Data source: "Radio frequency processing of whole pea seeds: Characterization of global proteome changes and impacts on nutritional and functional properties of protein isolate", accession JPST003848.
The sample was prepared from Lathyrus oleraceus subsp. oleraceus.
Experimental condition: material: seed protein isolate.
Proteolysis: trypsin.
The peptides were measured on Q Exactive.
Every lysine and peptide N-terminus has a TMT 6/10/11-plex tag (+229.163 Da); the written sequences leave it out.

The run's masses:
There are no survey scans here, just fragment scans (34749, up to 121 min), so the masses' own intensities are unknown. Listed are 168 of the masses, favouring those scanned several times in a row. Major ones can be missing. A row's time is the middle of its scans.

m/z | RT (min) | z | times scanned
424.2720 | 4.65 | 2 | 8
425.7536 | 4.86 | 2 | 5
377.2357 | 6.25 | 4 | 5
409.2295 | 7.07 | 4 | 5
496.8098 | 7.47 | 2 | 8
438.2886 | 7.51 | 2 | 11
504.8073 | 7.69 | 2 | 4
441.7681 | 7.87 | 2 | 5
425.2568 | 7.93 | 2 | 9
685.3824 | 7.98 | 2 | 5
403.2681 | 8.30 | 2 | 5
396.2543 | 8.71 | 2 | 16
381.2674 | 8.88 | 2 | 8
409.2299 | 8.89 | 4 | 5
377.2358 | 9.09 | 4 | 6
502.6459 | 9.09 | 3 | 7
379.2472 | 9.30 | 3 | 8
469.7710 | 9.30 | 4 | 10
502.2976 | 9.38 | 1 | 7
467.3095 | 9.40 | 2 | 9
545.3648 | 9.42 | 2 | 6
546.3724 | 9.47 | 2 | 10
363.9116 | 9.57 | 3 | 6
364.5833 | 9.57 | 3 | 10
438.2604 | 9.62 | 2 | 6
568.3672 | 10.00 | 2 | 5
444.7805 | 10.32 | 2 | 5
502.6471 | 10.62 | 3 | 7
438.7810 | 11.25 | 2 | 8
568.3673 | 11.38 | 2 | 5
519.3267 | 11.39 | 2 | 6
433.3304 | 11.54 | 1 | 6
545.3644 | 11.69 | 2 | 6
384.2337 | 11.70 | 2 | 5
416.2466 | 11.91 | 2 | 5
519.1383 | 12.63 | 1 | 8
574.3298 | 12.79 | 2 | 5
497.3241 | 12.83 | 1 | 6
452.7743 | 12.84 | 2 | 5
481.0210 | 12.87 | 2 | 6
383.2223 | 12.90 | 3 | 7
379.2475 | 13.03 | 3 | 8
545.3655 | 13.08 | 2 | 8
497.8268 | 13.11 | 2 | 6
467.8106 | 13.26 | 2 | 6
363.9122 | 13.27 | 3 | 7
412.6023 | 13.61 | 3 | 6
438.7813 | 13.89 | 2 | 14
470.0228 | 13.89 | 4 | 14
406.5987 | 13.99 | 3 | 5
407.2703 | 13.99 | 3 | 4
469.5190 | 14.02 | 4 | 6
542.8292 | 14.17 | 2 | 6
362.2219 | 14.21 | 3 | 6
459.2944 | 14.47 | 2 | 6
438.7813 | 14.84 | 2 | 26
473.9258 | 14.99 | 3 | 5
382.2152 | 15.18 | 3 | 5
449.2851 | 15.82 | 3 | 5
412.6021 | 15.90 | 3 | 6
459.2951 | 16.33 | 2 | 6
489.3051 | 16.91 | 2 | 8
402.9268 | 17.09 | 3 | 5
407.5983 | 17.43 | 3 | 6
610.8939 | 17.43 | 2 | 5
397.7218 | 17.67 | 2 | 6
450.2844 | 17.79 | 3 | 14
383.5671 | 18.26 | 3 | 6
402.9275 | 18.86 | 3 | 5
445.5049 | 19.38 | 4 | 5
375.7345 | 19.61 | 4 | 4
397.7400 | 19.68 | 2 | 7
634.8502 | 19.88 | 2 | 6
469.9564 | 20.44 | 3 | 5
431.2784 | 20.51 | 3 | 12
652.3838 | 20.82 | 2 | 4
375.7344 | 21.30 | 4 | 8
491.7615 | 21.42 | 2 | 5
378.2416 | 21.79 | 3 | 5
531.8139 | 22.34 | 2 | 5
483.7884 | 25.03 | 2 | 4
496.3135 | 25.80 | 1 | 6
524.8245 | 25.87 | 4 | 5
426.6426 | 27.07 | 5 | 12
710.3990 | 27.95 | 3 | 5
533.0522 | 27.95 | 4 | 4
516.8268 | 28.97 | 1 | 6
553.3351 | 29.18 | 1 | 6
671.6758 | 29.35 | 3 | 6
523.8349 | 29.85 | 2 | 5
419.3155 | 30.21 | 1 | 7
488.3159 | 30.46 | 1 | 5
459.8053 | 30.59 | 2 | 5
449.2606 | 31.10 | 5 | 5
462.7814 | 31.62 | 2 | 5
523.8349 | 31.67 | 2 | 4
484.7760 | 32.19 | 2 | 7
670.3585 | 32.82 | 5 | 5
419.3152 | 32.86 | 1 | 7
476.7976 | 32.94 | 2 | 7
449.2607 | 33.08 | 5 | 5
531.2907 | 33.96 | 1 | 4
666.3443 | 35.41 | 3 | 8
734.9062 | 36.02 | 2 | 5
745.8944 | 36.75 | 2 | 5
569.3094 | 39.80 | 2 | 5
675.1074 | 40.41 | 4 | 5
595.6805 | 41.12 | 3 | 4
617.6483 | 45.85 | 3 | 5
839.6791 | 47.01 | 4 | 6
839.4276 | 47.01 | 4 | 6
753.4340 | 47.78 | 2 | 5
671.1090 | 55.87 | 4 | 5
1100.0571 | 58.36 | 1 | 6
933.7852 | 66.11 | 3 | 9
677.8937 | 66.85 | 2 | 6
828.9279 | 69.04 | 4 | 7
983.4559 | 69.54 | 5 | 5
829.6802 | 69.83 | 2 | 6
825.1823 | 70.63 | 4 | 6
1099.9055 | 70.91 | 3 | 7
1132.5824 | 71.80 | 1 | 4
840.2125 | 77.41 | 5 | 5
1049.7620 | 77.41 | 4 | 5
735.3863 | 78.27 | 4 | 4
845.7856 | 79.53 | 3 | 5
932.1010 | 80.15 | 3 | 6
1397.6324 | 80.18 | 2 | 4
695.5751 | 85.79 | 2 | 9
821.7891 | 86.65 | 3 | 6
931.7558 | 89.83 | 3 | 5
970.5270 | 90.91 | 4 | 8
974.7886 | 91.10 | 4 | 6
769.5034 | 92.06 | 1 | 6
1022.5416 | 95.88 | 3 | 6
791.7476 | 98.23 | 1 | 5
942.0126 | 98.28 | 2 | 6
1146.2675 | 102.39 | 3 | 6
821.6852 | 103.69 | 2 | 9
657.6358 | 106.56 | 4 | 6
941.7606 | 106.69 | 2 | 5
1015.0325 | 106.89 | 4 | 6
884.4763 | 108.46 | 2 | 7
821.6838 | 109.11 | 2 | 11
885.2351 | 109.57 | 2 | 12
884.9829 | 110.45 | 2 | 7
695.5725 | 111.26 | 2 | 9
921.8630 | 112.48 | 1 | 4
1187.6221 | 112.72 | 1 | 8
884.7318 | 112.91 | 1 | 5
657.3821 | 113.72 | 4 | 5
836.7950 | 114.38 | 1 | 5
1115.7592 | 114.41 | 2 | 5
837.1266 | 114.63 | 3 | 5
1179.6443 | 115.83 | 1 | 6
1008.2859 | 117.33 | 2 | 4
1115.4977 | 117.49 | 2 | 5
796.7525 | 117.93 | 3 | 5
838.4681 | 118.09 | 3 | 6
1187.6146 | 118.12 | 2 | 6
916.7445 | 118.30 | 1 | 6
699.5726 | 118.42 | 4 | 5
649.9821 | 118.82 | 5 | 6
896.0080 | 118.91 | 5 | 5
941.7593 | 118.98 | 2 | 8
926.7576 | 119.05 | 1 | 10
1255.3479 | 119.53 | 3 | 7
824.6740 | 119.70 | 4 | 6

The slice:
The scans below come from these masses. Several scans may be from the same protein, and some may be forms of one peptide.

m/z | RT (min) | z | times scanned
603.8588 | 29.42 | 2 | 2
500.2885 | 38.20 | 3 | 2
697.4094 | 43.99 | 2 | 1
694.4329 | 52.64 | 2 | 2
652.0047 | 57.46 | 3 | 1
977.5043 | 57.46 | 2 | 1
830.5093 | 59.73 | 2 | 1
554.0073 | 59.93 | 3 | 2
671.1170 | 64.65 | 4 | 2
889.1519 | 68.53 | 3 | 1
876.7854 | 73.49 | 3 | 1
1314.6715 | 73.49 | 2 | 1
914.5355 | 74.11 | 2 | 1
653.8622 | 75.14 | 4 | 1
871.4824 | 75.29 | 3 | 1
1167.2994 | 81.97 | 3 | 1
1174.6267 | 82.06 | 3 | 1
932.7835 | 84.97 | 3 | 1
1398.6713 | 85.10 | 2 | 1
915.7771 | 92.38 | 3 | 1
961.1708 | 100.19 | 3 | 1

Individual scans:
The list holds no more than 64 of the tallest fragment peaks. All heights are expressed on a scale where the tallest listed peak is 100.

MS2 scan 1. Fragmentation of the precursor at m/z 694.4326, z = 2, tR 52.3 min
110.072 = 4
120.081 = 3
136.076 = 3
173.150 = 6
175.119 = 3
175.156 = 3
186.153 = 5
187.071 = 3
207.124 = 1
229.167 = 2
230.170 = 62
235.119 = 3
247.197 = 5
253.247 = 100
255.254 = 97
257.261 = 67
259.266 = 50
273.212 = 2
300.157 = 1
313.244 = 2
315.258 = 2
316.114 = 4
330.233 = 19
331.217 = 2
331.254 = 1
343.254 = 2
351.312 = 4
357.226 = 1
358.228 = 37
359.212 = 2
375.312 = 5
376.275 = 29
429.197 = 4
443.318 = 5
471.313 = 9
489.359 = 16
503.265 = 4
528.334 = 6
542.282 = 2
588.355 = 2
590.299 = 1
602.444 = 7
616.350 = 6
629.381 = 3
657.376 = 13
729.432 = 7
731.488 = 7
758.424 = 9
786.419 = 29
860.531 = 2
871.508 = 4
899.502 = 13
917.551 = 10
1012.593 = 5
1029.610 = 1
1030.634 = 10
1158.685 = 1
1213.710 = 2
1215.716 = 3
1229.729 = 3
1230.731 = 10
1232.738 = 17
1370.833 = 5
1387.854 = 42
Peak annotations: 376.275 -> y1 +K, 489.359 -> y2 +L, 602.444 -> y3 +I, 731.488 -> y4 +E, 860.531 -> y5 +E, 917.551 -> y6 +G, 1030.634 -> y7 +L, 358.228 -> b1 +Q, 471.313 -> b2 +L, 528.334 -> b3 +G, 657.376 -> b4 +E, 786.419 -> b5 +E, 899.502 -> b6 +I, 1012.593 -> b7 +L, 330.233 -> a1, 443.318 -> a2, 629.381 -> a4, 758.424 -> a5, 871.508 -> a6, 1387.854 -> p, 300.157 -> int(LGE), 316.114 -> int(GEE), 429.197 -> int(LGEE), 230.170 -> cleaved tag
Call: QLGEEILK (0.99)
From: 3-isopropylmalate dehydrogenase (KIW84_058357, A0A9D5AM99)

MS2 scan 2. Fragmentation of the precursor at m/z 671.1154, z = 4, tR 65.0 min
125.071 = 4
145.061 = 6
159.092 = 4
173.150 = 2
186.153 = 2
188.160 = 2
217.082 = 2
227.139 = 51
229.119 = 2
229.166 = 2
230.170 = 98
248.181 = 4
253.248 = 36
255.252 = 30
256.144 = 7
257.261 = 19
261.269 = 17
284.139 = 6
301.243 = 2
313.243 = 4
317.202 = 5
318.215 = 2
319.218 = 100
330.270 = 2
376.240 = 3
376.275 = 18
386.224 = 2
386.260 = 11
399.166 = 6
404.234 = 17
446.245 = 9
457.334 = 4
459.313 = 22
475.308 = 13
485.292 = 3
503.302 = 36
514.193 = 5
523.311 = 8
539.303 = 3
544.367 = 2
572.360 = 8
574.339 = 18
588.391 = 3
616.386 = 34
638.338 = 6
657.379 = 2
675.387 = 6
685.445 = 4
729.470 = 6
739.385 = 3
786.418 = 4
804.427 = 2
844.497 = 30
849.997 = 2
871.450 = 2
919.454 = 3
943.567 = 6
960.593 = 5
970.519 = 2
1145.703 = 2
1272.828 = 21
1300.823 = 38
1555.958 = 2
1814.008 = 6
Peak annotations: 376.275 -> y1 +K, 523.311 -> y2 +M(ox), 638.338 -> y3 +D, 739.385 -> y4 +T, 317.202 -> b1 +S, 404.234 -> b2 +S, 503.302 -> b3 +V, 616.386 -> b4 +L, 729.470 -> b5 +L, 844.497 -> b6 +D, 943.567 -> b7 +V, 1300.823 -> b8 +K, 849.997 -> b11^2+ +PWD, 1814.008 -> b12 +D, 459.313 -> y2-CH4SO, 574.339 -> y3-CH4SO, 675.387 -> y4-CH4SO, 804.427 -> y5-CH4SO, 919.454 -> y6-CH4SO, 386.224 -> b2-H2O, 485.292 -> b3-H2O, 376.240 -> a2, 475.308 -> a3, 588.391 -> a4, 1272.828 -> a8, 399.166 -> int(PWD), 514.193 -> int(PWDD), 572.360 -> int(DVK), 685.445 -> int(LDVK), 159.092 -> W immonium, 230.170 -> cleaved tag
Call: SSVLLDVKPWDDETDM(ox)K (0.99)
From: Translation elongation factor EF1B beta/delta subunit guanine nucleotide exchange domain-containing protein (KIW84_040318, A0A9D4X5T2)

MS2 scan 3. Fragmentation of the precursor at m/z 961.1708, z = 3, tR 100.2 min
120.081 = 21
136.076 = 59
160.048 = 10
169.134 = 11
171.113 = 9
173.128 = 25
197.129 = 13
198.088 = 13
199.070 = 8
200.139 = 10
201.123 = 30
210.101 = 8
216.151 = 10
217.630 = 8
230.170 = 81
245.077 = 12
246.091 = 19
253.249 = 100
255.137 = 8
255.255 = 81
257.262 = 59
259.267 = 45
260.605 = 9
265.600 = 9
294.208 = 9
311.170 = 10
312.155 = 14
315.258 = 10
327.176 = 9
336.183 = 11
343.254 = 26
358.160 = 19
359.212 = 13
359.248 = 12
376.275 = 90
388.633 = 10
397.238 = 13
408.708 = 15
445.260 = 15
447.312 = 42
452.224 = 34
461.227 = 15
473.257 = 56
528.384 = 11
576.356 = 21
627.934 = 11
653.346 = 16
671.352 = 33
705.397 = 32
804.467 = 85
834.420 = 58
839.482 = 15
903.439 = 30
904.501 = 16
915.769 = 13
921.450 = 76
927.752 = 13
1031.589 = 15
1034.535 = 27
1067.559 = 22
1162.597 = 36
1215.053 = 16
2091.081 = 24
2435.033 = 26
Peak annotations: 376.275 -> y1 +K, 447.312 -> y2 +A, 576.356 -> y3 +E, 705.397 -> y4 +E, 804.467 -> y5 +V, 1031.589 -> y7 +NI, 359.212 -> b1 +E, 473.257 -> b2 +N, 671.352 -> b4 +PT, 834.420 -> b5 +Y, 921.450 -> b6 +S, 1034.535 -> b7 +L, 1162.597 -> b8 +Q, 359.248 -> y1-NH3, 653.346 -> b4-H2O, 903.439 -> b6-H2O, 445.260 -> a2, 173.128 -> int(SL-CO), 201.123 -> int(SL), 245.077 -> int(ED), 246.091 -> int(MN), 358.160 -> int(IED), 136.076 -> Y immonium, 230.170 -> cleaved tag
Call: ENPTYSLQSIEDIMNIVEEAK (0.99)
From: non-specific serine/threonine protein kinase (KIW84_015862, A0A9D5BRF2)

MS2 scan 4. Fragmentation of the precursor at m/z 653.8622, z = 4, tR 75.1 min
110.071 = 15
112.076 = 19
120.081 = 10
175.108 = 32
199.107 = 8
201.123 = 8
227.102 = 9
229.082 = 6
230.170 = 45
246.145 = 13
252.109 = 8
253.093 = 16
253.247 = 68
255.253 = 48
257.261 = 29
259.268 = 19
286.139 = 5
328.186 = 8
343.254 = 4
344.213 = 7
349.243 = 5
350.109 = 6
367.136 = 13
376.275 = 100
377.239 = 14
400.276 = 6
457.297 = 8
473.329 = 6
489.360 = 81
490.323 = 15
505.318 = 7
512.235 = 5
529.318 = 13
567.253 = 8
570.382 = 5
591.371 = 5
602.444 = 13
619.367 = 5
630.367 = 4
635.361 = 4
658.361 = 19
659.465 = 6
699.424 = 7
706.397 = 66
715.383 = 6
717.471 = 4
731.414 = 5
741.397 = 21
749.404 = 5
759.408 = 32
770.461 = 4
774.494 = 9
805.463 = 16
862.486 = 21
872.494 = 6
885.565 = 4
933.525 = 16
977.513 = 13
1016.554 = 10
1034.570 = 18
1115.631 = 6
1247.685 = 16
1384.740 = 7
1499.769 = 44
Peak annotations: 376.275 -> y1 +K, 489.360 -> y2 +L, 602.444 -> y3 +L, 717.471 -> y4 +D, 774.494 -> y5 +G, 377.239 -> b1 +F, 490.323 -> b2 +I, 591.371 -> b3 +T, 706.397 -> b4 +D, 805.463 -> b5 +V, 862.486 -> b6 +G, 933.525 -> b7 +A, 1034.570 -> b8 +T, 1247.685 -> b10 +VN, 1384.740 -> b11 +H, 1499.769 -> b12 +D, 1016.554 -> b8-H2O, 1115.631 -> b9-H2O, 349.243 -> a1, 199.107 -> int(PE-CO), 201.123 -> int(TV), 227.102 -> int(PE), 252.109 -> int(NH), 253.093 -> int(HD), 286.139 -> int(IGD), 367.136 -> int(NHD), 512.235 -> int(PEIGD), 110.071 -> H immonium, 120.081 -> F immonium, 230.170 -> cleaved tag
Call: FITDVGATVNHDPEIGDLLK (0.99)
From: Alpha-1,4 glucan phosphorylase (KIW84_011729, A0A9D5BFS4)

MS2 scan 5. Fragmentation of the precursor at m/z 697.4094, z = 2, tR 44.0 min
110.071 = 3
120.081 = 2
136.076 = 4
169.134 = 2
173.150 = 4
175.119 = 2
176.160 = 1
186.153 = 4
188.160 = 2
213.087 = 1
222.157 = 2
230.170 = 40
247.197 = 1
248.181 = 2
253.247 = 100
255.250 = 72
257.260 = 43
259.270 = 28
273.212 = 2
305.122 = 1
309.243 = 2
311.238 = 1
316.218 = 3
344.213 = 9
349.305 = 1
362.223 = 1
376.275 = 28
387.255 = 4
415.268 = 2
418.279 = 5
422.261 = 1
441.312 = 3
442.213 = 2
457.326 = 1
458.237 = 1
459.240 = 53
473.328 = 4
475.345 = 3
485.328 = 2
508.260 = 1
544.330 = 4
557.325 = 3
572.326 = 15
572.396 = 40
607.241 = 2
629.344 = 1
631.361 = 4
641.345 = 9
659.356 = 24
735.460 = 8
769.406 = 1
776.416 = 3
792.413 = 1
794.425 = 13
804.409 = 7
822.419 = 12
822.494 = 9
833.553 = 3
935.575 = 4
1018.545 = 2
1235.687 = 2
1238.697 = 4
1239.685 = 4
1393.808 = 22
Peak annotations: 376.275 -> y1 +K, 475.345 -> y2 +V, 572.396 -> y3 +P, 735.460 -> y4 +Y, 822.494 -> y5 +S, 935.575 -> y6 +I, 344.213 -> b1 +N, 459.240 -> b2 +D, 572.326 -> b3 +I, 659.356 -> b4 +S, 822.419 -> b5 +Y, 1018.545 -> b7 +PV, 442.213 -> b2-NH3, 641.345 -> b4-H2O, 804.409 -> b5-H2O, 316.218 -> a1, 544.330 -> a3, 631.361 -> a4, 794.425 -> a5, 1393.808 -> p, 136.076 -> Y immonium, 230.170 -> cleaved tag
Call: NDISYPVK (0.99)
From: Alpha-1,4 glucan phosphorylase (KIW84_011729, A0A9D5BFS4)

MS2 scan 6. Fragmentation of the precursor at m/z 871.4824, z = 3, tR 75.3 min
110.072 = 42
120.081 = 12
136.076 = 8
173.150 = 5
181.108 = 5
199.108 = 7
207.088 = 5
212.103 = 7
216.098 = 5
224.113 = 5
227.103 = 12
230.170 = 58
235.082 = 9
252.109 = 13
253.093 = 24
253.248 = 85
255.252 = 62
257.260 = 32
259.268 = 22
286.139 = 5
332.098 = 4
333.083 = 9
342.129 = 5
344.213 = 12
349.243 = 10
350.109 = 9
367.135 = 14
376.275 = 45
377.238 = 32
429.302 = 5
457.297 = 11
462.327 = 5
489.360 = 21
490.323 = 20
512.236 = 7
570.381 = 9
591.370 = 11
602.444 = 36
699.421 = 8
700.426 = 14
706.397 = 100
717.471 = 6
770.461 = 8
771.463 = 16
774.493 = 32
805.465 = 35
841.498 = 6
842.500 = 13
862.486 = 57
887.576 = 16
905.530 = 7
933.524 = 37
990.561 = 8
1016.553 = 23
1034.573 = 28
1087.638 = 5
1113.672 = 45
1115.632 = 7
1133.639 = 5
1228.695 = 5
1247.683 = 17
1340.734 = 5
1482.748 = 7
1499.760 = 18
The same neutral mass as scan 4, in a different charge state and at about the same time. Shared peaks include that scan's b8, b10, b12, y1, y2, y3, y4 and y5.
Peak annotations: 376.275 -> y1 +K, 489.360 -> y2 +L, 602.444 -> y3 +L, 717.471 -> y4 +D, 774.493 -> y5 +G, 887.576 -> y6 +I, 1113.672 -> y8 +PE, 1228.695 -> y9 +D, 377.238 -> b1 +F, 490.323 -> b2 +I, 591.370 -> b3 +T, 706.397 -> b4 +D, 805.465 -> b5 +V, 862.486 -> b6 +G, 933.524 -> b7 +A, 1034.573 -> b8 +T, 1133.639 -> b9 +V, 1247.683 -> b10 +N, 1499.760 -> b12 +HD, 1016.553 -> b8-H2O, 1115.632 -> b9-H2O, 1482.748 -> b12-NH3, 349.243 -> a1, 462.327 -> a2, 905.530 -> a7, 199.108 -> int(PE-CO), 224.113 -> int(NH-CO), 227.103 -> int(PE), 252.109 -> int(NH), 253.093 -> int(HD), 286.139 -> int(IGD), 342.129 -> int(DPE), 367.135 -> int(NHD), 512.236 -> int(PEIGD), 110.072 -> H immonium, 120.081 -> F immonium, 230.170 -> cleaved tag
Call: FITDVGATVNHDPEIGDLLK (0.99)
From: Alpha-1,4 glucan phosphorylase (KIW84_011729, A0A9D5BFS4)

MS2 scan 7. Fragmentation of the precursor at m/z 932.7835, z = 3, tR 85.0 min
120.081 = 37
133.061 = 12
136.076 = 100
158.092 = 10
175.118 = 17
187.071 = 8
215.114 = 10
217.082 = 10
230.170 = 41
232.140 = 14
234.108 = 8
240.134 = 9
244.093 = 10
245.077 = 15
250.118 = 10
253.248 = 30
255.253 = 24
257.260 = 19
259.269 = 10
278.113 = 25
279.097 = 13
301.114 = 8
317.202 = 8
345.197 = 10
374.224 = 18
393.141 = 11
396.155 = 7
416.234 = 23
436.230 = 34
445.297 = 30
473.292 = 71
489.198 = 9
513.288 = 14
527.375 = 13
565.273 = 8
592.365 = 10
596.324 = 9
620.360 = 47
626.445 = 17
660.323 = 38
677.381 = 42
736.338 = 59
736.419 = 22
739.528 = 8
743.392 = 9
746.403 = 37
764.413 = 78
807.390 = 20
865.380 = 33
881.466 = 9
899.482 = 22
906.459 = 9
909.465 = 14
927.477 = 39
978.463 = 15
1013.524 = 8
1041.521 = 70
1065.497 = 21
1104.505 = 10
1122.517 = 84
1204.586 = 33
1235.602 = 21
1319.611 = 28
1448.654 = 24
Peak annotations: 175.118 -> y1 +R, 232.140 -> y2 +G, 436.230 -> y4 +GF, 565.273 -> y5 +E, 736.338 -> y7 +GN, 865.380 -> y8 +E, 978.463 -> y9 +L, 1065.497 -> y10 +S, 1122.517 -> y11 +G, 1235.602 -> y12 +I, 317.202 -> b1 +S, 374.224 -> b2 +G, 473.292 -> b3 +V, 620.360 -> b4 +F, 677.381 -> b5 +G, 764.413 -> b6 +S, 927.477 -> b7 +Y, 1041.521 -> b8 +N, 1204.586 -> b9 +Y, 1319.611 -> b10 +D, 1448.654 -> b11 +E, 158.092 -> y1-NH3, 215.114 -> y2-NH3, 1104.505 -> y11-H2O, 746.403 -> b6-H2O, 909.465 -> b7-H2O, 445.297 -> a3, 592.365 -> a4, 736.419 -> a6, 899.482 -> a7, 1013.524 -> a8, 187.071 -> int(EG), 217.082 -> int(DE-CO), 244.093 -> int(NE), 245.077 -> int(DE), 250.118 -> int(YN-CO), 278.113 -> int(YN), 279.097 -> int(YD), 301.114 -> int(EGN), 393.141 -> int(NYD), 120.081 -> F immonium, 136.076 -> Y immonium, 230.170 -> cleaved tag
Call: SGVFGSYNYDELIGSLEGNEGFGR (0.99)
From: Alpha-1,4 glucan phosphorylase (KIW84_011729, A0A9D5BFS4)

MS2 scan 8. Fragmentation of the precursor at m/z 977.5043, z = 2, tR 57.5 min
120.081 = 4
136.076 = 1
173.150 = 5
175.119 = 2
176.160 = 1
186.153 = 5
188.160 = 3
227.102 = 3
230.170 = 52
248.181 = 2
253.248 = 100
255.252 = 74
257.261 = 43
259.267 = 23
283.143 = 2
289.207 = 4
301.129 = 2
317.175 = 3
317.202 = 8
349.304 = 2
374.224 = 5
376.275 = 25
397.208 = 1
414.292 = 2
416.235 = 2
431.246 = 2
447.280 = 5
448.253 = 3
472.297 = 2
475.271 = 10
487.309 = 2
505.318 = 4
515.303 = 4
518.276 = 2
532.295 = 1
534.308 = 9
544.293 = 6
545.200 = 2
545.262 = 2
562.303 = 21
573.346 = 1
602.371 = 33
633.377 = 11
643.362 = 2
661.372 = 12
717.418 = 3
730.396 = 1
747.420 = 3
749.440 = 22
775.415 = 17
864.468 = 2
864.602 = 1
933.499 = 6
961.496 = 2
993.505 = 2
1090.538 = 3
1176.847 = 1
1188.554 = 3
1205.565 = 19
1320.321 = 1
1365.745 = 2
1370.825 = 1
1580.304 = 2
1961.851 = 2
Peak annotations: 376.275 -> y1 +K, 505.318 -> y2 +E, 602.371 -> y3 +P, 749.440 -> y4 +F, 864.468 -> y5 +D, 993.505 -> y6 +E, 317.202 -> b1 +S, 374.224 -> b2 +G, 475.271 -> b3 +T, 562.303 -> b4 +S, 661.372 -> b5 +V, 775.415 -> b6 +N, 961.496 -> b7 +W, 1090.538 -> b8 +E, 1205.565 -> b9 +D, 487.309 -> y2-H2O, 544.293 -> b4-H2O, 643.362 -> b5-H2O, 289.207 -> a1, 447.280 -> a3, 534.308 -> a4, 633.377 -> a5, 747.420 -> a6, 933.499 -> a7, 545.200 -> int(NWED), 120.081 -> F immonium, 230.170 -> cleaved tag
Call: SGTSVNWEDFPEK (0.99)
From: Alpha-1,4 glucan phosphorylase (KIW84_011729, A0A9D5BFS4)

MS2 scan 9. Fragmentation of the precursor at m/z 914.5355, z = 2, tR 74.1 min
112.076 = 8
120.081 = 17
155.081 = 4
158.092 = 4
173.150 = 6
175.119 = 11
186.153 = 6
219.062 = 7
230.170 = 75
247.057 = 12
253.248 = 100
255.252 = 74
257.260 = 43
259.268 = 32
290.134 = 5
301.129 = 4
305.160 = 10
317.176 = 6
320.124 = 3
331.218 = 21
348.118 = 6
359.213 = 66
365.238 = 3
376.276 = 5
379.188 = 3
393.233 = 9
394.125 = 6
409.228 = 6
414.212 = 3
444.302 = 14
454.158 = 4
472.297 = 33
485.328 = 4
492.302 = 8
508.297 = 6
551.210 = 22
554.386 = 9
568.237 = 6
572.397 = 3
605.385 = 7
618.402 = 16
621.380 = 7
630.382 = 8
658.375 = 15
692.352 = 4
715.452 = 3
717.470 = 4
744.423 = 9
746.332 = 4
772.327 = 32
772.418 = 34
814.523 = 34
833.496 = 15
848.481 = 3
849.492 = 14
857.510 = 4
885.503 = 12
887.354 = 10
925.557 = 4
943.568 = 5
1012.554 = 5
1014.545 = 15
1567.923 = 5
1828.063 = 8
Peak annotations: 618.402 -> y3 +KLE, 717.470 -> y4 +V, 814.523 -> y5 +P, 943.568 -> y6 +E, 359.213 -> b1 +E, 472.297 -> b2 +I, 658.375 -> b3 +W, 772.418 -> b4 +N, 885.503 -> b5 +I, 1014.545 -> b6 +E, 1567.923 -> b9 +PVK, 925.557 -> y6-H2O, 331.218 -> a1, 444.302 -> a2, 630.382 -> a3, 744.423 -> a4, 857.510 -> a5, 1828.063 -> p, 414.212 -> int(IWN), 554.386 -> int(PVK), 230.170 -> cleaved tag
Call: EIWNIEPVKLE (0.99)
From: Alpha-1,4 glucan phosphorylase (KIW84_011729, A0A9D5BFS4)

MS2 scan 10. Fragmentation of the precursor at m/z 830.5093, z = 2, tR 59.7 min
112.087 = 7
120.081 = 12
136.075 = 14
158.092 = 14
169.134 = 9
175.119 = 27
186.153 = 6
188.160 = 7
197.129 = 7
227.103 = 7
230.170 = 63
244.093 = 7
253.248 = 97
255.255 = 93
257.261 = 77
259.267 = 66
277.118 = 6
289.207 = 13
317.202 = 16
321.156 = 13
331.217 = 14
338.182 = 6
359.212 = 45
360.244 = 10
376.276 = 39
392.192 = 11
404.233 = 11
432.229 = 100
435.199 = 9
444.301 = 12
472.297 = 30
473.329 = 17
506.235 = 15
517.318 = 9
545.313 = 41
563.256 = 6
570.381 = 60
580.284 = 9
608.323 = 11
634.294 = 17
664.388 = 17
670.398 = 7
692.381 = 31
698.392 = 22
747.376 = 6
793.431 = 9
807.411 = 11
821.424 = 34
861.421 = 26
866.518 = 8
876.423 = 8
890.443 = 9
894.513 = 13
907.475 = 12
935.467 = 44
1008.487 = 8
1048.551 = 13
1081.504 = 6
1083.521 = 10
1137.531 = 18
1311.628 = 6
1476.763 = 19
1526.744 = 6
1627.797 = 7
Peak annotations: 376.276 -> y1 +K, 473.329 -> y2 +P, 570.381 -> y3 +P, 359.212 -> b1 +E, 472.297 -> b2 +L, 698.392 -> b4 +PE, 894.513 -> b6 +PV, 331.217 -> a1, 444.301 -> a2, 670.398 -> a4, 866.518 -> a6, 230.170 -> cleaved tag
Call: ELPEPVPVPPK (0.99)
From: Alpha-1,4 glucan phosphorylase (KIW84_011729, A0A9D5BFS4)

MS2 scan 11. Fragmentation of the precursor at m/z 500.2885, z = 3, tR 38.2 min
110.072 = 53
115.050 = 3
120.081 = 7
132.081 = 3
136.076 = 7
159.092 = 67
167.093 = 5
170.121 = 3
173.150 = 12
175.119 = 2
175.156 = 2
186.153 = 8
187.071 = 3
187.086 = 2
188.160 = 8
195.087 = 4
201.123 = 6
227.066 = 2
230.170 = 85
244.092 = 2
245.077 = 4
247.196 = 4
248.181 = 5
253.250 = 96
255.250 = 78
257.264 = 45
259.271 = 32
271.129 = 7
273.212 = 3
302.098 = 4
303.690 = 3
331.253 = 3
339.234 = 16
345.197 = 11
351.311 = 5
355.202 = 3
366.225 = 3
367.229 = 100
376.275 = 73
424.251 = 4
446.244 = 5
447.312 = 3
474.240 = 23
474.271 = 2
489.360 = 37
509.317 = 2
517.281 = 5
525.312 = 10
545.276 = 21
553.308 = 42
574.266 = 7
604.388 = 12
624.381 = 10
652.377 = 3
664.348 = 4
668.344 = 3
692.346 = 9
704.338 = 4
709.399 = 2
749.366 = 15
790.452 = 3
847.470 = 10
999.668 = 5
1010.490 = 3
Peak annotations: 376.275 -> y1 +K, 489.360 -> y2 +I, 604.388 -> y3 +D, 790.452 -> y5 +GE, 847.470 -> y6 +G, 367.229 -> b1 +H, 553.308 -> b2 +W, 652.377 -> b3 +V, 709.399 -> b4 +G, 355.202 -> b4^2+, 1010.490 -> b7 +GED, 339.234 -> a1, 525.312 -> a2, 624.381 -> a3, 115.050 -> int(GG), 187.071 -> int(GE), 227.066 -> int(ED-H2O), 244.092 -> int(GGE), 245.077 -> int(ED), 302.098 -> int(GED), 110.072 -> H immonium, 159.092 -> W immonium, 230.170 -> cleaved tag
Call: HWVGGEDIK (0.99)
From: Alpha-1,4 glucan phosphorylase (KIW84_011729, A0A9D5BFS4)

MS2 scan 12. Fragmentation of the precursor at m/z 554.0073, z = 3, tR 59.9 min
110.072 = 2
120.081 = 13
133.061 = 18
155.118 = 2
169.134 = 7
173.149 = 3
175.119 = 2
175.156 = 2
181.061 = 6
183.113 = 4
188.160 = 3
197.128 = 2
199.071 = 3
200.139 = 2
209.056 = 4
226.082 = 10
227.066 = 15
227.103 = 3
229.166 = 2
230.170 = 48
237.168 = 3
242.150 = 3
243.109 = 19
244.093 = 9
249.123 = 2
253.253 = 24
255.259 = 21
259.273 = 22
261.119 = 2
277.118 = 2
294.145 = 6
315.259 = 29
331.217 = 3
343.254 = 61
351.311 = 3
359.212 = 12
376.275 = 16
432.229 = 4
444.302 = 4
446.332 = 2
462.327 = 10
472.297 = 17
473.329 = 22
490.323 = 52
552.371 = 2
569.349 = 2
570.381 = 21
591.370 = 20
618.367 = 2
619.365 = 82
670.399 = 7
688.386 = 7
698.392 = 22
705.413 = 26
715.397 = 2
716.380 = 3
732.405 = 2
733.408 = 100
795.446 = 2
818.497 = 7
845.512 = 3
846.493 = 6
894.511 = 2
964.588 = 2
Same neutral mass as scan 10, in a different charge state and at about the same time. Shared peaks include scan 10's b1, b2, b4, b6, y1, y2 and y3.
Peak annotations: 376.275 -> y1 +K, 473.329 -> y2 +P, 237.168 -> y2^2+, 570.381 -> y3 +P, 359.212 -> b1 +E, 472.297 -> b2 +L, 569.349 -> b3 +P, 698.392 -> b4 +E, 795.446 -> b5 +P, 894.511 -> b6 +V, 552.371 -> y3-H2O, 331.217 -> a1, 444.302 -> a2, 670.399 -> a4, 230.170 -> cleaved tag
Call: ELPEPVPVPPK (0.99)
From: Alpha-1,4 glucan phosphorylase (KIW84_011729, A0A9D5BFS4)

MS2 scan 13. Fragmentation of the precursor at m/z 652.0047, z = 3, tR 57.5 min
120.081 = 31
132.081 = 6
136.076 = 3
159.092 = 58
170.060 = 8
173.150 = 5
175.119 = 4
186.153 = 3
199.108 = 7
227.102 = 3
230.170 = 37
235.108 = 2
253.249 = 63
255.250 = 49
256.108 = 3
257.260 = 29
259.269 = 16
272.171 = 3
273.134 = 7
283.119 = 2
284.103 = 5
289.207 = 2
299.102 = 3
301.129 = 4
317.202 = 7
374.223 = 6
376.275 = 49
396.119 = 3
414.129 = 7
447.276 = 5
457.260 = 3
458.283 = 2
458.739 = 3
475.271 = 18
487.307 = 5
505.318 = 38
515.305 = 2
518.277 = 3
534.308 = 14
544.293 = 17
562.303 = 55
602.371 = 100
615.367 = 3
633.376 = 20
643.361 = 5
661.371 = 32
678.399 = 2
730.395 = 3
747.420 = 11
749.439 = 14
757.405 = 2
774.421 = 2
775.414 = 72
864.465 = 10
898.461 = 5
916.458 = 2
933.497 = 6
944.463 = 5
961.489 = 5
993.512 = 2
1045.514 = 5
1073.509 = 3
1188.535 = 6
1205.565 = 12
The same neutral mass as scan 8, in a different charge state and at about the same time. Recurring here: that scan's b7, b9, y1, y2, y3, y4, y5 and y6.
Peak annotations: 376.275 -> y1 +K, 505.318 -> y2 +E, 602.371 -> y3 +P, 749.439 -> y4 +F, 864.465 -> y5 +D, 993.512 -> y6 +E, 317.202 -> b1 +S, 374.223 -> b2 +G, 475.271 -> b3 +T, 562.303 -> b4 +S, 661.371 -> b5 +V, 775.414 -> b6 +N, 961.489 -> b7 +W, 1205.565 -> b9 +ED, 487.307 -> y2-H2O, 457.260 -> b3-H2O, 544.293 -> b4-H2O, 643.361 -> b5-H2O, 757.405 -> b6-H2O, 944.463 -> b7-NH3, 1073.509 -> b8-NH3, 1188.535 -> b9-NH3, 289.207 -> a1, 447.276 -> a3, 534.308 -> a4, 633.376 -> a5, 747.420 -> a6, 933.497 -> a7, 199.108 -> int(PE-CO), 227.102 -> int(PE), 273.134 -> int(NW-CO), 301.129 -> int(NW), 120.081 -> F immonium, 159.092 -> W immonium, 230.170 -> cleaved tag
Call: SGTSVNWEDFPEK (0.99)
From: Alpha-1,4 glucan phosphorylase (KIW84_011729, A0A9D5BFS4)

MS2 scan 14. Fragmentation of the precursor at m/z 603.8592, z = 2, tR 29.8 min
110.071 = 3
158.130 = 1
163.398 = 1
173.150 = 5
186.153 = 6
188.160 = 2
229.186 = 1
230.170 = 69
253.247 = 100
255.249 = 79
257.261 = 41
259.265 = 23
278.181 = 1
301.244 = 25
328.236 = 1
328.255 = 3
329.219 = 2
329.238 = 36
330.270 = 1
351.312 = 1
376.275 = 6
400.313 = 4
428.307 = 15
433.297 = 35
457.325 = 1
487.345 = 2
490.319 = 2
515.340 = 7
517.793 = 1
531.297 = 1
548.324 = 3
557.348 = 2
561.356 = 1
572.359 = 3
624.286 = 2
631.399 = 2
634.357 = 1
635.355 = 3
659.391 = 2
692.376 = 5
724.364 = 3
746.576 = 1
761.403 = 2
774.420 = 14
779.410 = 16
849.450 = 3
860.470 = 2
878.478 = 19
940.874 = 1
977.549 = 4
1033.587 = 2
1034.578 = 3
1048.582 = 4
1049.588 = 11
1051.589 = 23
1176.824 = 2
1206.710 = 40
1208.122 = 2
Peak annotations: 376.275 -> y1 +K, 433.297 -> y2 +G, 548.324 -> y3 +D, 635.355 -> y4 +S, 692.376 -> y5 +G, 779.410 -> y6 +S, 878.478 -> y7 +V, 329.238 -> b1 +V, 428.307 -> b2 +V, 515.340 -> b3 +S, 572.359 -> b4 +G, 659.391 -> b5 +S, 774.420 -> b6 +D, 531.297 -> y3-NH3, 761.403 -> y6-H2O, 860.470 -> y7-H2O, 301.244 -> a1, 400.313 -> a2, 487.345 -> a3, 631.399 -> a5, 1206.710 -> p, 230.170 -> cleaved tag
Call: VVSGSDGK (0.99)
From: Alpha-1,4 glucan phosphorylase (KIW84_011729, A0A9D5BFS4)

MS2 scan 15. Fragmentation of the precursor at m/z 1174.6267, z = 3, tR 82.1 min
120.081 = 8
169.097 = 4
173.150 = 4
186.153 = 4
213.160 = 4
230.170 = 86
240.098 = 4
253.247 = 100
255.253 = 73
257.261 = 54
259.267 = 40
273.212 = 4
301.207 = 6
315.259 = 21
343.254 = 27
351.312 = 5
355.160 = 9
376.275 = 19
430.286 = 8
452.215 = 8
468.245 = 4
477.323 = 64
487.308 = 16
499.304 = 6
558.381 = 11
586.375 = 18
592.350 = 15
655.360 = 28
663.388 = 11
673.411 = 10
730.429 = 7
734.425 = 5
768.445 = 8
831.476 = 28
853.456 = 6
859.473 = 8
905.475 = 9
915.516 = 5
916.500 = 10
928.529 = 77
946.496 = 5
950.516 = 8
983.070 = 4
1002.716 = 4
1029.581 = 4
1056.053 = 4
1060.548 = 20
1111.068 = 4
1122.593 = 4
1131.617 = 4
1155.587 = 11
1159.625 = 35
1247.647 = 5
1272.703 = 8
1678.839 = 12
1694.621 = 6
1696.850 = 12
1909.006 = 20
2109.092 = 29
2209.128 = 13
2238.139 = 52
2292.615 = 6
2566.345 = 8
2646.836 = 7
Peak annotations: 376.275 -> y1 +K, 477.323 -> y2 +T, 592.350 -> y3 +D, 663.388 -> y4 +A, 734.425 -> y5 +A, 831.476 -> y6 +P, 928.529 -> y7 +P, 1029.581 -> y8 +T, 343.254 -> b1 +I, 430.286 -> b2 +S, 487.308 -> b3 +G, 586.375 -> b4 +V, 673.411 -> b5 +S, 730.429 -> b6 +G, 859.473 -> b7 +E, 916.500 -> b8 +G, 1060.548 -> b10 +SG, 1159.625 -> b11 +V, 1272.703 -> b12 +I, 1696.850 -> b16, 1909.006 -> b18 +LV, 2109.092 -> b20 +AE, 2238.139 -> b21 +E, 1678.839 -> b16-H2O, 315.259 -> a1, 558.381 -> a4, 1131.617 -> a11, 169.097 -> int(PA), 213.160 -> int(VI), 355.160 -> int(PAAD), 452.215 -> int(PPAAD), 230.170 -> cleaved tag
Call: ISGVSGEGSGVIVESSLVAEEAIATPPAADTK and a sodium ion in place of a proton (+21.982 Da), position not fixed by the fragments (0.90)
From: Translation elongation factor EF1B beta/delta subunit guanine nucleotide exchange domain-containing protein (KIW84_040318, A0A9D4X5T2)

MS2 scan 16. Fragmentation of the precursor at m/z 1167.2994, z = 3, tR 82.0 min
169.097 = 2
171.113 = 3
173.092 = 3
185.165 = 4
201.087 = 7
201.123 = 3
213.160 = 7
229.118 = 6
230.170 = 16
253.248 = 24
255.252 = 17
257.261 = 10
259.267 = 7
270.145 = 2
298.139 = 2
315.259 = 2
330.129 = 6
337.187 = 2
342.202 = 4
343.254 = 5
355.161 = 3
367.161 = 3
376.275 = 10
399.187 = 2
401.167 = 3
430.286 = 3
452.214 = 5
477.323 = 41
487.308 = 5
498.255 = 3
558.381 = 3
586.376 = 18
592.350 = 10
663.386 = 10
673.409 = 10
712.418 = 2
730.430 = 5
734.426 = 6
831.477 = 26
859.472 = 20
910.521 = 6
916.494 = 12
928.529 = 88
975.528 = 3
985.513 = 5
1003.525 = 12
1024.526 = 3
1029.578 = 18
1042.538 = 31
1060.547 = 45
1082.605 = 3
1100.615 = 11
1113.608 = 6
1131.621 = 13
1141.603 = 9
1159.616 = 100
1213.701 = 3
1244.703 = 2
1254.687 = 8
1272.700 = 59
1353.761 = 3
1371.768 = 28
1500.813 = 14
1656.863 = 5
Against scan 15, this peptide measures about 21.98 Da lighter. Recurring here: that scan's y1, y2, y3, y4, y5, y6, y7 and y8.
Peak annotations: 376.275 -> y1 +K, 477.323 -> y2 +T, 592.350 -> y3 +D, 663.386 -> y4 +A, 734.426 -> y5 +A, 831.477 -> y6 +P, 928.529 -> y7 +P, 1029.578 -> y8 +T, 1100.615 -> y9 +A, 1213.701 -> y10 +I, 343.254 -> b1 +I, 430.286 -> b2 +S, 487.308 -> b3 +G, 586.376 -> b4 +V, 673.409 -> b5 +S, 730.430 -> b6 +G, 859.472 -> b7 +E, 916.494 -> b8 +G, 1003.525 -> b9 +S, 1060.547 -> b10 +G, 1159.616 -> b11 +V, 1272.700 -> b12 +I, 1371.768 -> b13 +V, 1500.813 -> b14 +E, 910.521 -> y7-H2O, 1082.605 -> y9-H2O, 712.418 -> b6-H2O, 985.513 -> b9-H2O, 1042.538 -> b10-H2O, 1141.603 -> b11-H2O, 1254.687 -> b12-H2O, 1353.761 -> b13-H2O, 1656.863 -> b16-H2O, 315.259 -> a1, 558.381 -> a4, 975.528 -> a9, 1131.621 -> a11, 1244.703 -> a12, 169.097 -> int(PA), 171.113 -> int(VA), 173.092 -> int(AT), 185.165 -> int(VI-CO), 201.087 -> int(AE), 201.123 -> int(SL), 213.160 -> int(VI), 229.118 -> int(VE), 270.145 -> int(ATP), 330.129 -> int(AEE), 337.187 -> int(PPAA), 342.202 -> int(IVE), 355.161 -> int(PAAD), 401.167 -> int(AEEA), 452.214 -> int(PPAAD), 230.170 -> cleaved tag
Call: ISGVSGEGSGVIVESSLVAEEAIATPPAADTK (0.99)
From: Translation elongation factor EF1B beta/delta subunit guanine nucleotide exchange domain-containing protein (KIW84_040318, A0A9D4X5T2)

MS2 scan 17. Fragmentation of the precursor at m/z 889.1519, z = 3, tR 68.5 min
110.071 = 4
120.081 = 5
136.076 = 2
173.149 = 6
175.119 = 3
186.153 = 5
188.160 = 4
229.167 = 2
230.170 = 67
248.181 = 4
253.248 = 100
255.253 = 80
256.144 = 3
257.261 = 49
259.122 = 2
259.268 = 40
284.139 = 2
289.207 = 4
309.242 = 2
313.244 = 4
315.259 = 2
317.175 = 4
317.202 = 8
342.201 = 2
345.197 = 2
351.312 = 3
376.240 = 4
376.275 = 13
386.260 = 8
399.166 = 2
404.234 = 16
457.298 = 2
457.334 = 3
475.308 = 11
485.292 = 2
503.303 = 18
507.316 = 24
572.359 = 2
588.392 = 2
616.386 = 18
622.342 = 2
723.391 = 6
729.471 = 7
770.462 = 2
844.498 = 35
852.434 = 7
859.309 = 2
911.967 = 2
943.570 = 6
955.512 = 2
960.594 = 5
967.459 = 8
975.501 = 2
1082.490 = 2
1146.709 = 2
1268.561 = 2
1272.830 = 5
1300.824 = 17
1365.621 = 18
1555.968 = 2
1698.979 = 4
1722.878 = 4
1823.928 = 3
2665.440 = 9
Relative to scan 2, the neutral mass is about 16.00 Da lighter. Shared peaks include scan 2's b2, b3, b4, b5, b6, b7, b8 and y1. Moved by the same mass: scan 2's y2 to 507.316, y3 to 622.342, y4 to 723.391.
Peak annotations: 376.275 -> y1 +K, 507.316 -> y2 +M, 622.342 -> y3 +D, 723.391 -> y4 +T, 852.434 -> y5 +E, 967.459 -> y6 +D, 1082.490 -> y7 +D, 1268.561 -> y8 +W, 1365.621 -> y9 +P, 1722.878 -> y10 +K, 317.202 -> b1 +S, 404.234 -> b2 +S, 503.303 -> b3 +V, 616.386 -> b4 +L, 729.471 -> b5 +L, 844.498 -> b6 +D, 943.570 -> b7 +V, 1300.824 -> b8 +K, 1698.979 -> b11 +PWD, 485.292 -> b3-H2O, 289.207 -> a1, 376.240 -> a2, 475.308 -> a3, 588.392 -> a4, 1272.830 -> a8, 2665.440 -> p, 342.201 -> int(LLD), 399.166 -> int(PWD), 572.359 -> int(DVK), 230.170 -> cleaved tag
Call: SSVLLDVKPWDDETDMK (0.99)
From: Translation elongation factor EF1B beta/delta subunit guanine nucleotide exchange domain-containing protein (KIW84_040318, A0A9D4X5T2)

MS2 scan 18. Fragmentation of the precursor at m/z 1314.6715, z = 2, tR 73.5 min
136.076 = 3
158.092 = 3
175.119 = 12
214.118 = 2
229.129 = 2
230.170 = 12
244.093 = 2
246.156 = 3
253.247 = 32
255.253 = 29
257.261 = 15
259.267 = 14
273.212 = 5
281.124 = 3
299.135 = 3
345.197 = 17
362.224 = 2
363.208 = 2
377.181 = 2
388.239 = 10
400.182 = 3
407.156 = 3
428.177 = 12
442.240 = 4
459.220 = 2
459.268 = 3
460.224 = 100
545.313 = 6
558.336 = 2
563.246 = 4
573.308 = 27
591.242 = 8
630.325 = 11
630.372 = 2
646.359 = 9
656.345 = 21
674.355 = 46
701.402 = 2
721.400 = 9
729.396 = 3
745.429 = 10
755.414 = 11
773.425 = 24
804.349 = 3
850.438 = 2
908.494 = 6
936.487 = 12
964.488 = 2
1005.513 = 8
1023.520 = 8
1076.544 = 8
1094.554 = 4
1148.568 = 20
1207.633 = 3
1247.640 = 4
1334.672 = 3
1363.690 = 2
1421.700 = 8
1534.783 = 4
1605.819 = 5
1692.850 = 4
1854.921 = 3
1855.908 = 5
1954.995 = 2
Peak annotations: 175.119 -> y1 +R, 246.156 -> y2 +A, 459.268 -> y4 +NV, 558.336 -> y5 +V, 721.400 -> y6 +Y, 850.438 -> y7 +E, 964.488 -> y8 +N, 1148.568 -> y10 +PS, 1247.640 -> y11 +V, 1334.672 -> y12 +S, 1421.700 -> y13 +S, 1534.783 -> y14 +L, 1605.819 -> y15 +A, 1692.850 -> y16 +S, 1855.908 -> y17 +Y, 1954.995 -> y18 +V, 345.197 -> b1 +D, 460.224 -> b2 +D, 573.308 -> b3 +I, 674.355 -> b4 +T, 773.425 -> b5 +V, 936.487 -> b6 +Y, 1023.520 -> b7 +S, 1094.554 -> b8 +A, 1207.633 -> b9 +L, 158.092 -> y1-NH3, 229.129 -> y2-NH3, 442.240 -> y4-NH3, 656.345 -> b4-H2O, 755.414 -> b5-H2O, 1005.513 -> b7-H2O, 1076.544 -> b8-H2O, 1363.690 -> b11-H2O, 545.313 -> a3, 646.359 -> a4, 745.429 -> a5, 908.494 -> a6, 214.118 -> int(VN), 244.093 -> int(NE), 281.124 -> int(PSN-H2O), 299.135 -> int(PSN), 377.181 -> int(YVN), 407.156 -> int(NEY), 428.177 -> int(PSNE), 591.242 -> int(PSNEY), 136.076 -> Y immonium, 230.170 -> cleaved tag
Call: DDITVYSALSSVPSNEYVNVAR (0.99)
From: Translation elongation factor EF1B beta/delta subunit guanine nucleotide exchange domain-containing protein (KIW84_040318, A0A9D4X5T2)

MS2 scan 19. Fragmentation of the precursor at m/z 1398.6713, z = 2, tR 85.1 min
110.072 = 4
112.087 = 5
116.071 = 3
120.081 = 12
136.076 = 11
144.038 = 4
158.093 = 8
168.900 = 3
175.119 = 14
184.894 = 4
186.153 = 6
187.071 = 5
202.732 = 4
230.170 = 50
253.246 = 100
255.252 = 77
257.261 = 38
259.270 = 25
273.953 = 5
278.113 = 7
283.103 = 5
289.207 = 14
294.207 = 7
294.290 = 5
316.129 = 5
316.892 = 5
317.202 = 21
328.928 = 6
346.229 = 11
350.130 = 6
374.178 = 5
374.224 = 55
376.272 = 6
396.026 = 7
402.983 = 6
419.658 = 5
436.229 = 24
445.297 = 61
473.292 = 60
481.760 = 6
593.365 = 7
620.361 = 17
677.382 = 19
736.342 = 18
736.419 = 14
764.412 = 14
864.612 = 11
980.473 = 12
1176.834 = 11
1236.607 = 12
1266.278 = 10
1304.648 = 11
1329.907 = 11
The same neutral mass as scan 7, at another charge and at about the same time. Shared peaks include that scan's b2, b3, b4, b5, b6, y1, y4 and y7.
Peak annotations: 175.119 -> y1 +R, 436.229 -> y4 +GFG, 736.342 -> y7 +GNE, 317.202 -> b1 +S, 374.224 -> b2 +G, 473.292 -> b3 +V, 620.361 -> b4 +F, 677.382 -> b5 +G, 764.412 -> b6 +S, 158.093 -> y1-NH3, 289.207 -> a1, 346.229 -> a2, 445.297 -> a3, 736.419 -> a6, 187.071 -> int(EG), 278.113 -> int(YN), 112.087 -> R-NH3 immonium, 120.081 -> F immonium, 136.076 -> Y immonium, 230.170 -> cleaved tag
Call: SGVFGSYNYDELIGSLEGNEGFGR (0.90)
From: Alpha-1,4 glucan phosphorylase (KIW84_011729, A0A9D5BFS4)

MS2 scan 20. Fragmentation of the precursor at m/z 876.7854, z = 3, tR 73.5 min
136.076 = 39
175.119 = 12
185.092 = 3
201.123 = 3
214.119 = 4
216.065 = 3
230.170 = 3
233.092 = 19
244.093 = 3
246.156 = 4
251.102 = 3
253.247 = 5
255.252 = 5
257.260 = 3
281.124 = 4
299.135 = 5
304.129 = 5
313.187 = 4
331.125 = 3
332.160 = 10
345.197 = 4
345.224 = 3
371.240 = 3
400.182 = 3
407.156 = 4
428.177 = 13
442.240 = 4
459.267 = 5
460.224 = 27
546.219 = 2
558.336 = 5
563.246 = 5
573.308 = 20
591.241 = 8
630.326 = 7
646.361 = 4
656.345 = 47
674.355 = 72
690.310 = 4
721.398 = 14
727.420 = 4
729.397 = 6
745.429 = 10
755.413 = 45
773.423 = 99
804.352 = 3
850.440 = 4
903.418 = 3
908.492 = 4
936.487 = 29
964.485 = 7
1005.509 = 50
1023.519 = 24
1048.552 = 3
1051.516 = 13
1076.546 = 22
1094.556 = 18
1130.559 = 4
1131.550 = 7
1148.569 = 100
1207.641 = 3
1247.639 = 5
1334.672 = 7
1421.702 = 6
The same neutral mass as scan 18, at another charge and at about the same time. Shared peaks include scan 18's y5, y6, y7, y8, y10, y11, y12 and y13.
Peak annotations: 175.119 -> y1 +R, 246.156 -> y2 +A, 345.224 -> y3 +V, 459.267 -> y4 +N, 558.336 -> y5 +V, 721.398 -> y6 +Y, 850.440 -> y7 +E, 964.485 -> y8 +N, 1051.516 -> y9 +S, 1148.569 -> y10 +P, 1247.639 -> y11 +V, 1334.672 -> y12 +S, 1421.702 -> y13 +S, 345.197 -> b1 +D, 460.224 -> b2 +D, 573.308 -> b3 +I, 674.355 -> b4 +T, 773.423 -> b5 +V, 936.487 -> b6 +Y, 1023.519 -> b7 +S, 1094.556 -> b8 +A, 1207.641 -> b9 +L, 442.240 -> y4-NH3, 1130.559 -> y10-H2O, 1131.550 -> y10-NH3, 656.345 -> b4-H2O, 755.413 -> b5-H2O, 1005.509 -> b7-H2O, 1076.546 -> b8-H2O, 646.361 -> a4, 745.429 -> a5, 908.492 -> a6, 185.092 -> int(PS), 201.123 -> int(TV), 214.119 -> int(VN), 233.092 -> int(YS-H2O), 244.093 -> int(NE), 251.102 -> int(YS), 281.124 -> int(PSN-H2O), 299.135 -> int(PSN), 313.187 -> int(VNV), 331.125 -> int(SNE), 407.156 -> int(NEY), 428.177 -> int(PSNE), 591.241 -> int(PSNEY), 690.310 -> int(PSNEYV), 136.076 -> Y immonium, 230.170 -> cleaved tag
Call: DDITVYSALSSVPSNEYVNVAR (0.99)
From: Translation elongation factor EF1B beta/delta subunit guanine nucleotide exchange domain-containing protein (KIW84_040318, A0A9D4X5T2)

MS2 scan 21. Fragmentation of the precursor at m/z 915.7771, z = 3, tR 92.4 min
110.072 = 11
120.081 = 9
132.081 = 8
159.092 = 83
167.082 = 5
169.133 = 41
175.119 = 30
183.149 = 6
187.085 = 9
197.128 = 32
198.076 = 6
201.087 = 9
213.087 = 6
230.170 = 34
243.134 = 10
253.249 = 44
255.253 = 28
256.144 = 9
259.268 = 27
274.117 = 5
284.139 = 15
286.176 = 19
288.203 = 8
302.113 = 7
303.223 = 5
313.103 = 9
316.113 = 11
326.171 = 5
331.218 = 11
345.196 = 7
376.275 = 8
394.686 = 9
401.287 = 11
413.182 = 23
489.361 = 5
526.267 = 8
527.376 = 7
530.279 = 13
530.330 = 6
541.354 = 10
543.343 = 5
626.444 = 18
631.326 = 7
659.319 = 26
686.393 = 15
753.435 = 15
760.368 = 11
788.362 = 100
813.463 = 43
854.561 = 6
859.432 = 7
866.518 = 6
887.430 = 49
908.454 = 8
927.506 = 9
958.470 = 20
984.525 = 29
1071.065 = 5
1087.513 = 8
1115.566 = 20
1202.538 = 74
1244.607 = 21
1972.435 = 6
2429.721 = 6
Peak annotations: 175.119 -> y1 +R, 288.203 -> y2 +I, 401.287 -> y3 +I, 530.330 -> y4 +E, 813.463 -> y6 +PW, 927.506 -> y7 +N, 984.525 -> y8 +G, 1115.566 -> y9 +M, 1244.607 -> y10 +E, 345.196 -> b1 +D, 530.279 -> b3 +GQ, 659.319 -> b4 +E, 788.362 -> b5 +E, 887.430 -> b6 +V, 958.470 -> b7 +A, 1087.513 -> b8 +E, 1202.538 -> b9 +D, 631.326 -> a4, 760.368 -> a5, 859.432 -> a6, 201.087 -> int(AE), 243.134 -> int(LE), 256.144 -> int(PW-CO), 274.117 -> int(DW-CO), 284.139 -> int(PW), 302.113 -> int(DW), 316.113 -> int(AED), 413.182 -> int(PWE), 526.267 -> int(PWEI), 159.092 -> W immonium, 230.170 -> cleaved tag
Call: DGQEEVAEDWLEMGNPWEIIR (0.99)
From: Alpha-1,4 glucan phosphorylase (KIW84_011729, A0A9D5BFS4)

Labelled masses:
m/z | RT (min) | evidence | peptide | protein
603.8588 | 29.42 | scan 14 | VVSGSDGK | Alpha-1,4 glucan phosphorylase (A0A9D5BFS4)
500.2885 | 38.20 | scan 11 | HWVGGEDIK | Alpha-1,4 glucan phosphorylase (A0A9D5BFS4)
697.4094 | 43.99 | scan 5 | NDISYPVK | Alpha-1,4 glucan phosphorylase (A0A9D5BFS4)
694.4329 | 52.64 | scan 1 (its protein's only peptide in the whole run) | QLGEEILK | 3-isopropylmalate dehydrogenase (A0A9D5AM99) (rests on one peptide)
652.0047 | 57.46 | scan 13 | SGTSVNWEDFPEK | Alpha-1,4 glucan phosphorylase (A0A9D5BFS4)
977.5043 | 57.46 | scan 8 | SGTSVNWEDFPEK | Alpha-1,4 glucan phosphorylase (A0A9D5BFS4)
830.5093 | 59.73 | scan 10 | ELPEPVPVPPK | Alpha-1,4 glucan phosphorylase (A0A9D5BFS4)
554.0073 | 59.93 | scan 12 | ELPEPVPVPPK | Alpha-1,4 glucan phosphorylase (A0A9D5BFS4)
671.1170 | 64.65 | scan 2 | SSVLLDVKPWDDETDM(ox)K | Translation elongation factor EF1B beta/delta subunit guanine nucleotide exchange domain-containing protein (A0A9D4X5T2)
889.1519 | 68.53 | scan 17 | SSVLLDVKPWDDETDMK | Translation elongation factor EF1B beta/delta subunit guanine nucleotide exchange domain-containing protein (A0A9D4X5T2)
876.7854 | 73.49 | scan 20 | DDITVYSALSSVPSNEYVNVAR | Translation elongation factor EF1B beta/delta subunit guanine nucleotide exchange domain-containing protein (A0A9D4X5T2)
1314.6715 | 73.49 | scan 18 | DDITVYSALSSVPSNEYVNVAR | Translation elongation factor EF1B beta/delta subunit guanine nucleotide exchange domain-containing protein (A0A9D4X5T2)
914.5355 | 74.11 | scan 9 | EIWNIEPVKLE | Alpha-1,4 glucan phosphorylase (A0A9D5BFS4)
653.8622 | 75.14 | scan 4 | FITDVGATVNHDPEIGDLLK | Alpha-1,4 glucan phosphorylase (A0A9D5BFS4)
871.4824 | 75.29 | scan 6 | FITDVGATVNHDPEIGDLLK | Alpha-1,4 glucan phosphorylase (A0A9D5BFS4)
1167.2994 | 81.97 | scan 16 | ISGVSGEGSGVIVESSLVAEEAIATPPAADTK | Translation elongation factor EF1B beta/delta subunit guanine nucleotide exchange domain-containing protein (A0A9D4X5T2)
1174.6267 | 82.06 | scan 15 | ISGVSGEGSGVIVESSLVAEEAIATPPAADTK and a sodium ion in place of a proton (+21.982 Da), position not fixed by the fragments | Translation elongation factor EF1B beta/delta subunit guanine nucleotide exchange domain-containing protein (A0A9D4X5T2)
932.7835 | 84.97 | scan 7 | SGVFGSYNYDELIGSLEGNEGFGR | Alpha-1,4 glucan phosphorylase (A0A9D5BFS4)
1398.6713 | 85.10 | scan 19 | SGVFGSYNYDELIGSLEGNEGFGR | Alpha-1,4 glucan phosphorylase (A0A9D5BFS4)
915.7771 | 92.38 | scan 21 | DGQEEVAEDWLEMGNPWEIIR | Alpha-1,4 glucan phosphorylase (A0A9D5BFS4)
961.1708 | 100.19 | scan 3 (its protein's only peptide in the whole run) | ENPTYSLQSIEDIMNIVEEAK | non-specific serine/threonine protein kinase (A0A9D5BRF2) (rests on one peptide)

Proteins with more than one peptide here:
- Scans 2, 15, 16, 17, 18 and 20: 3 peptides of Translation elongation factor EF1B beta/delta subunit guanine nucleotide exchange domain-containing protein (KIW84_040318, A0A9D4X5T2). These scans cover residues 35-56, 67-98 and 143-159 of its 233 residues.
- Scans 4, 5, 6, 7, 8, 9, 10, 11, 12, 13, 14, 19 and 21: 9 peptides of Alpha-1,4 glucan phosphorylase (KIW84_011729, A0A9D5BFS4). These scans cover residues 243-271, 276-283, 285-293, 387-399, 583-593, 783-802, 906-929 and 985-995 of its 995 residues.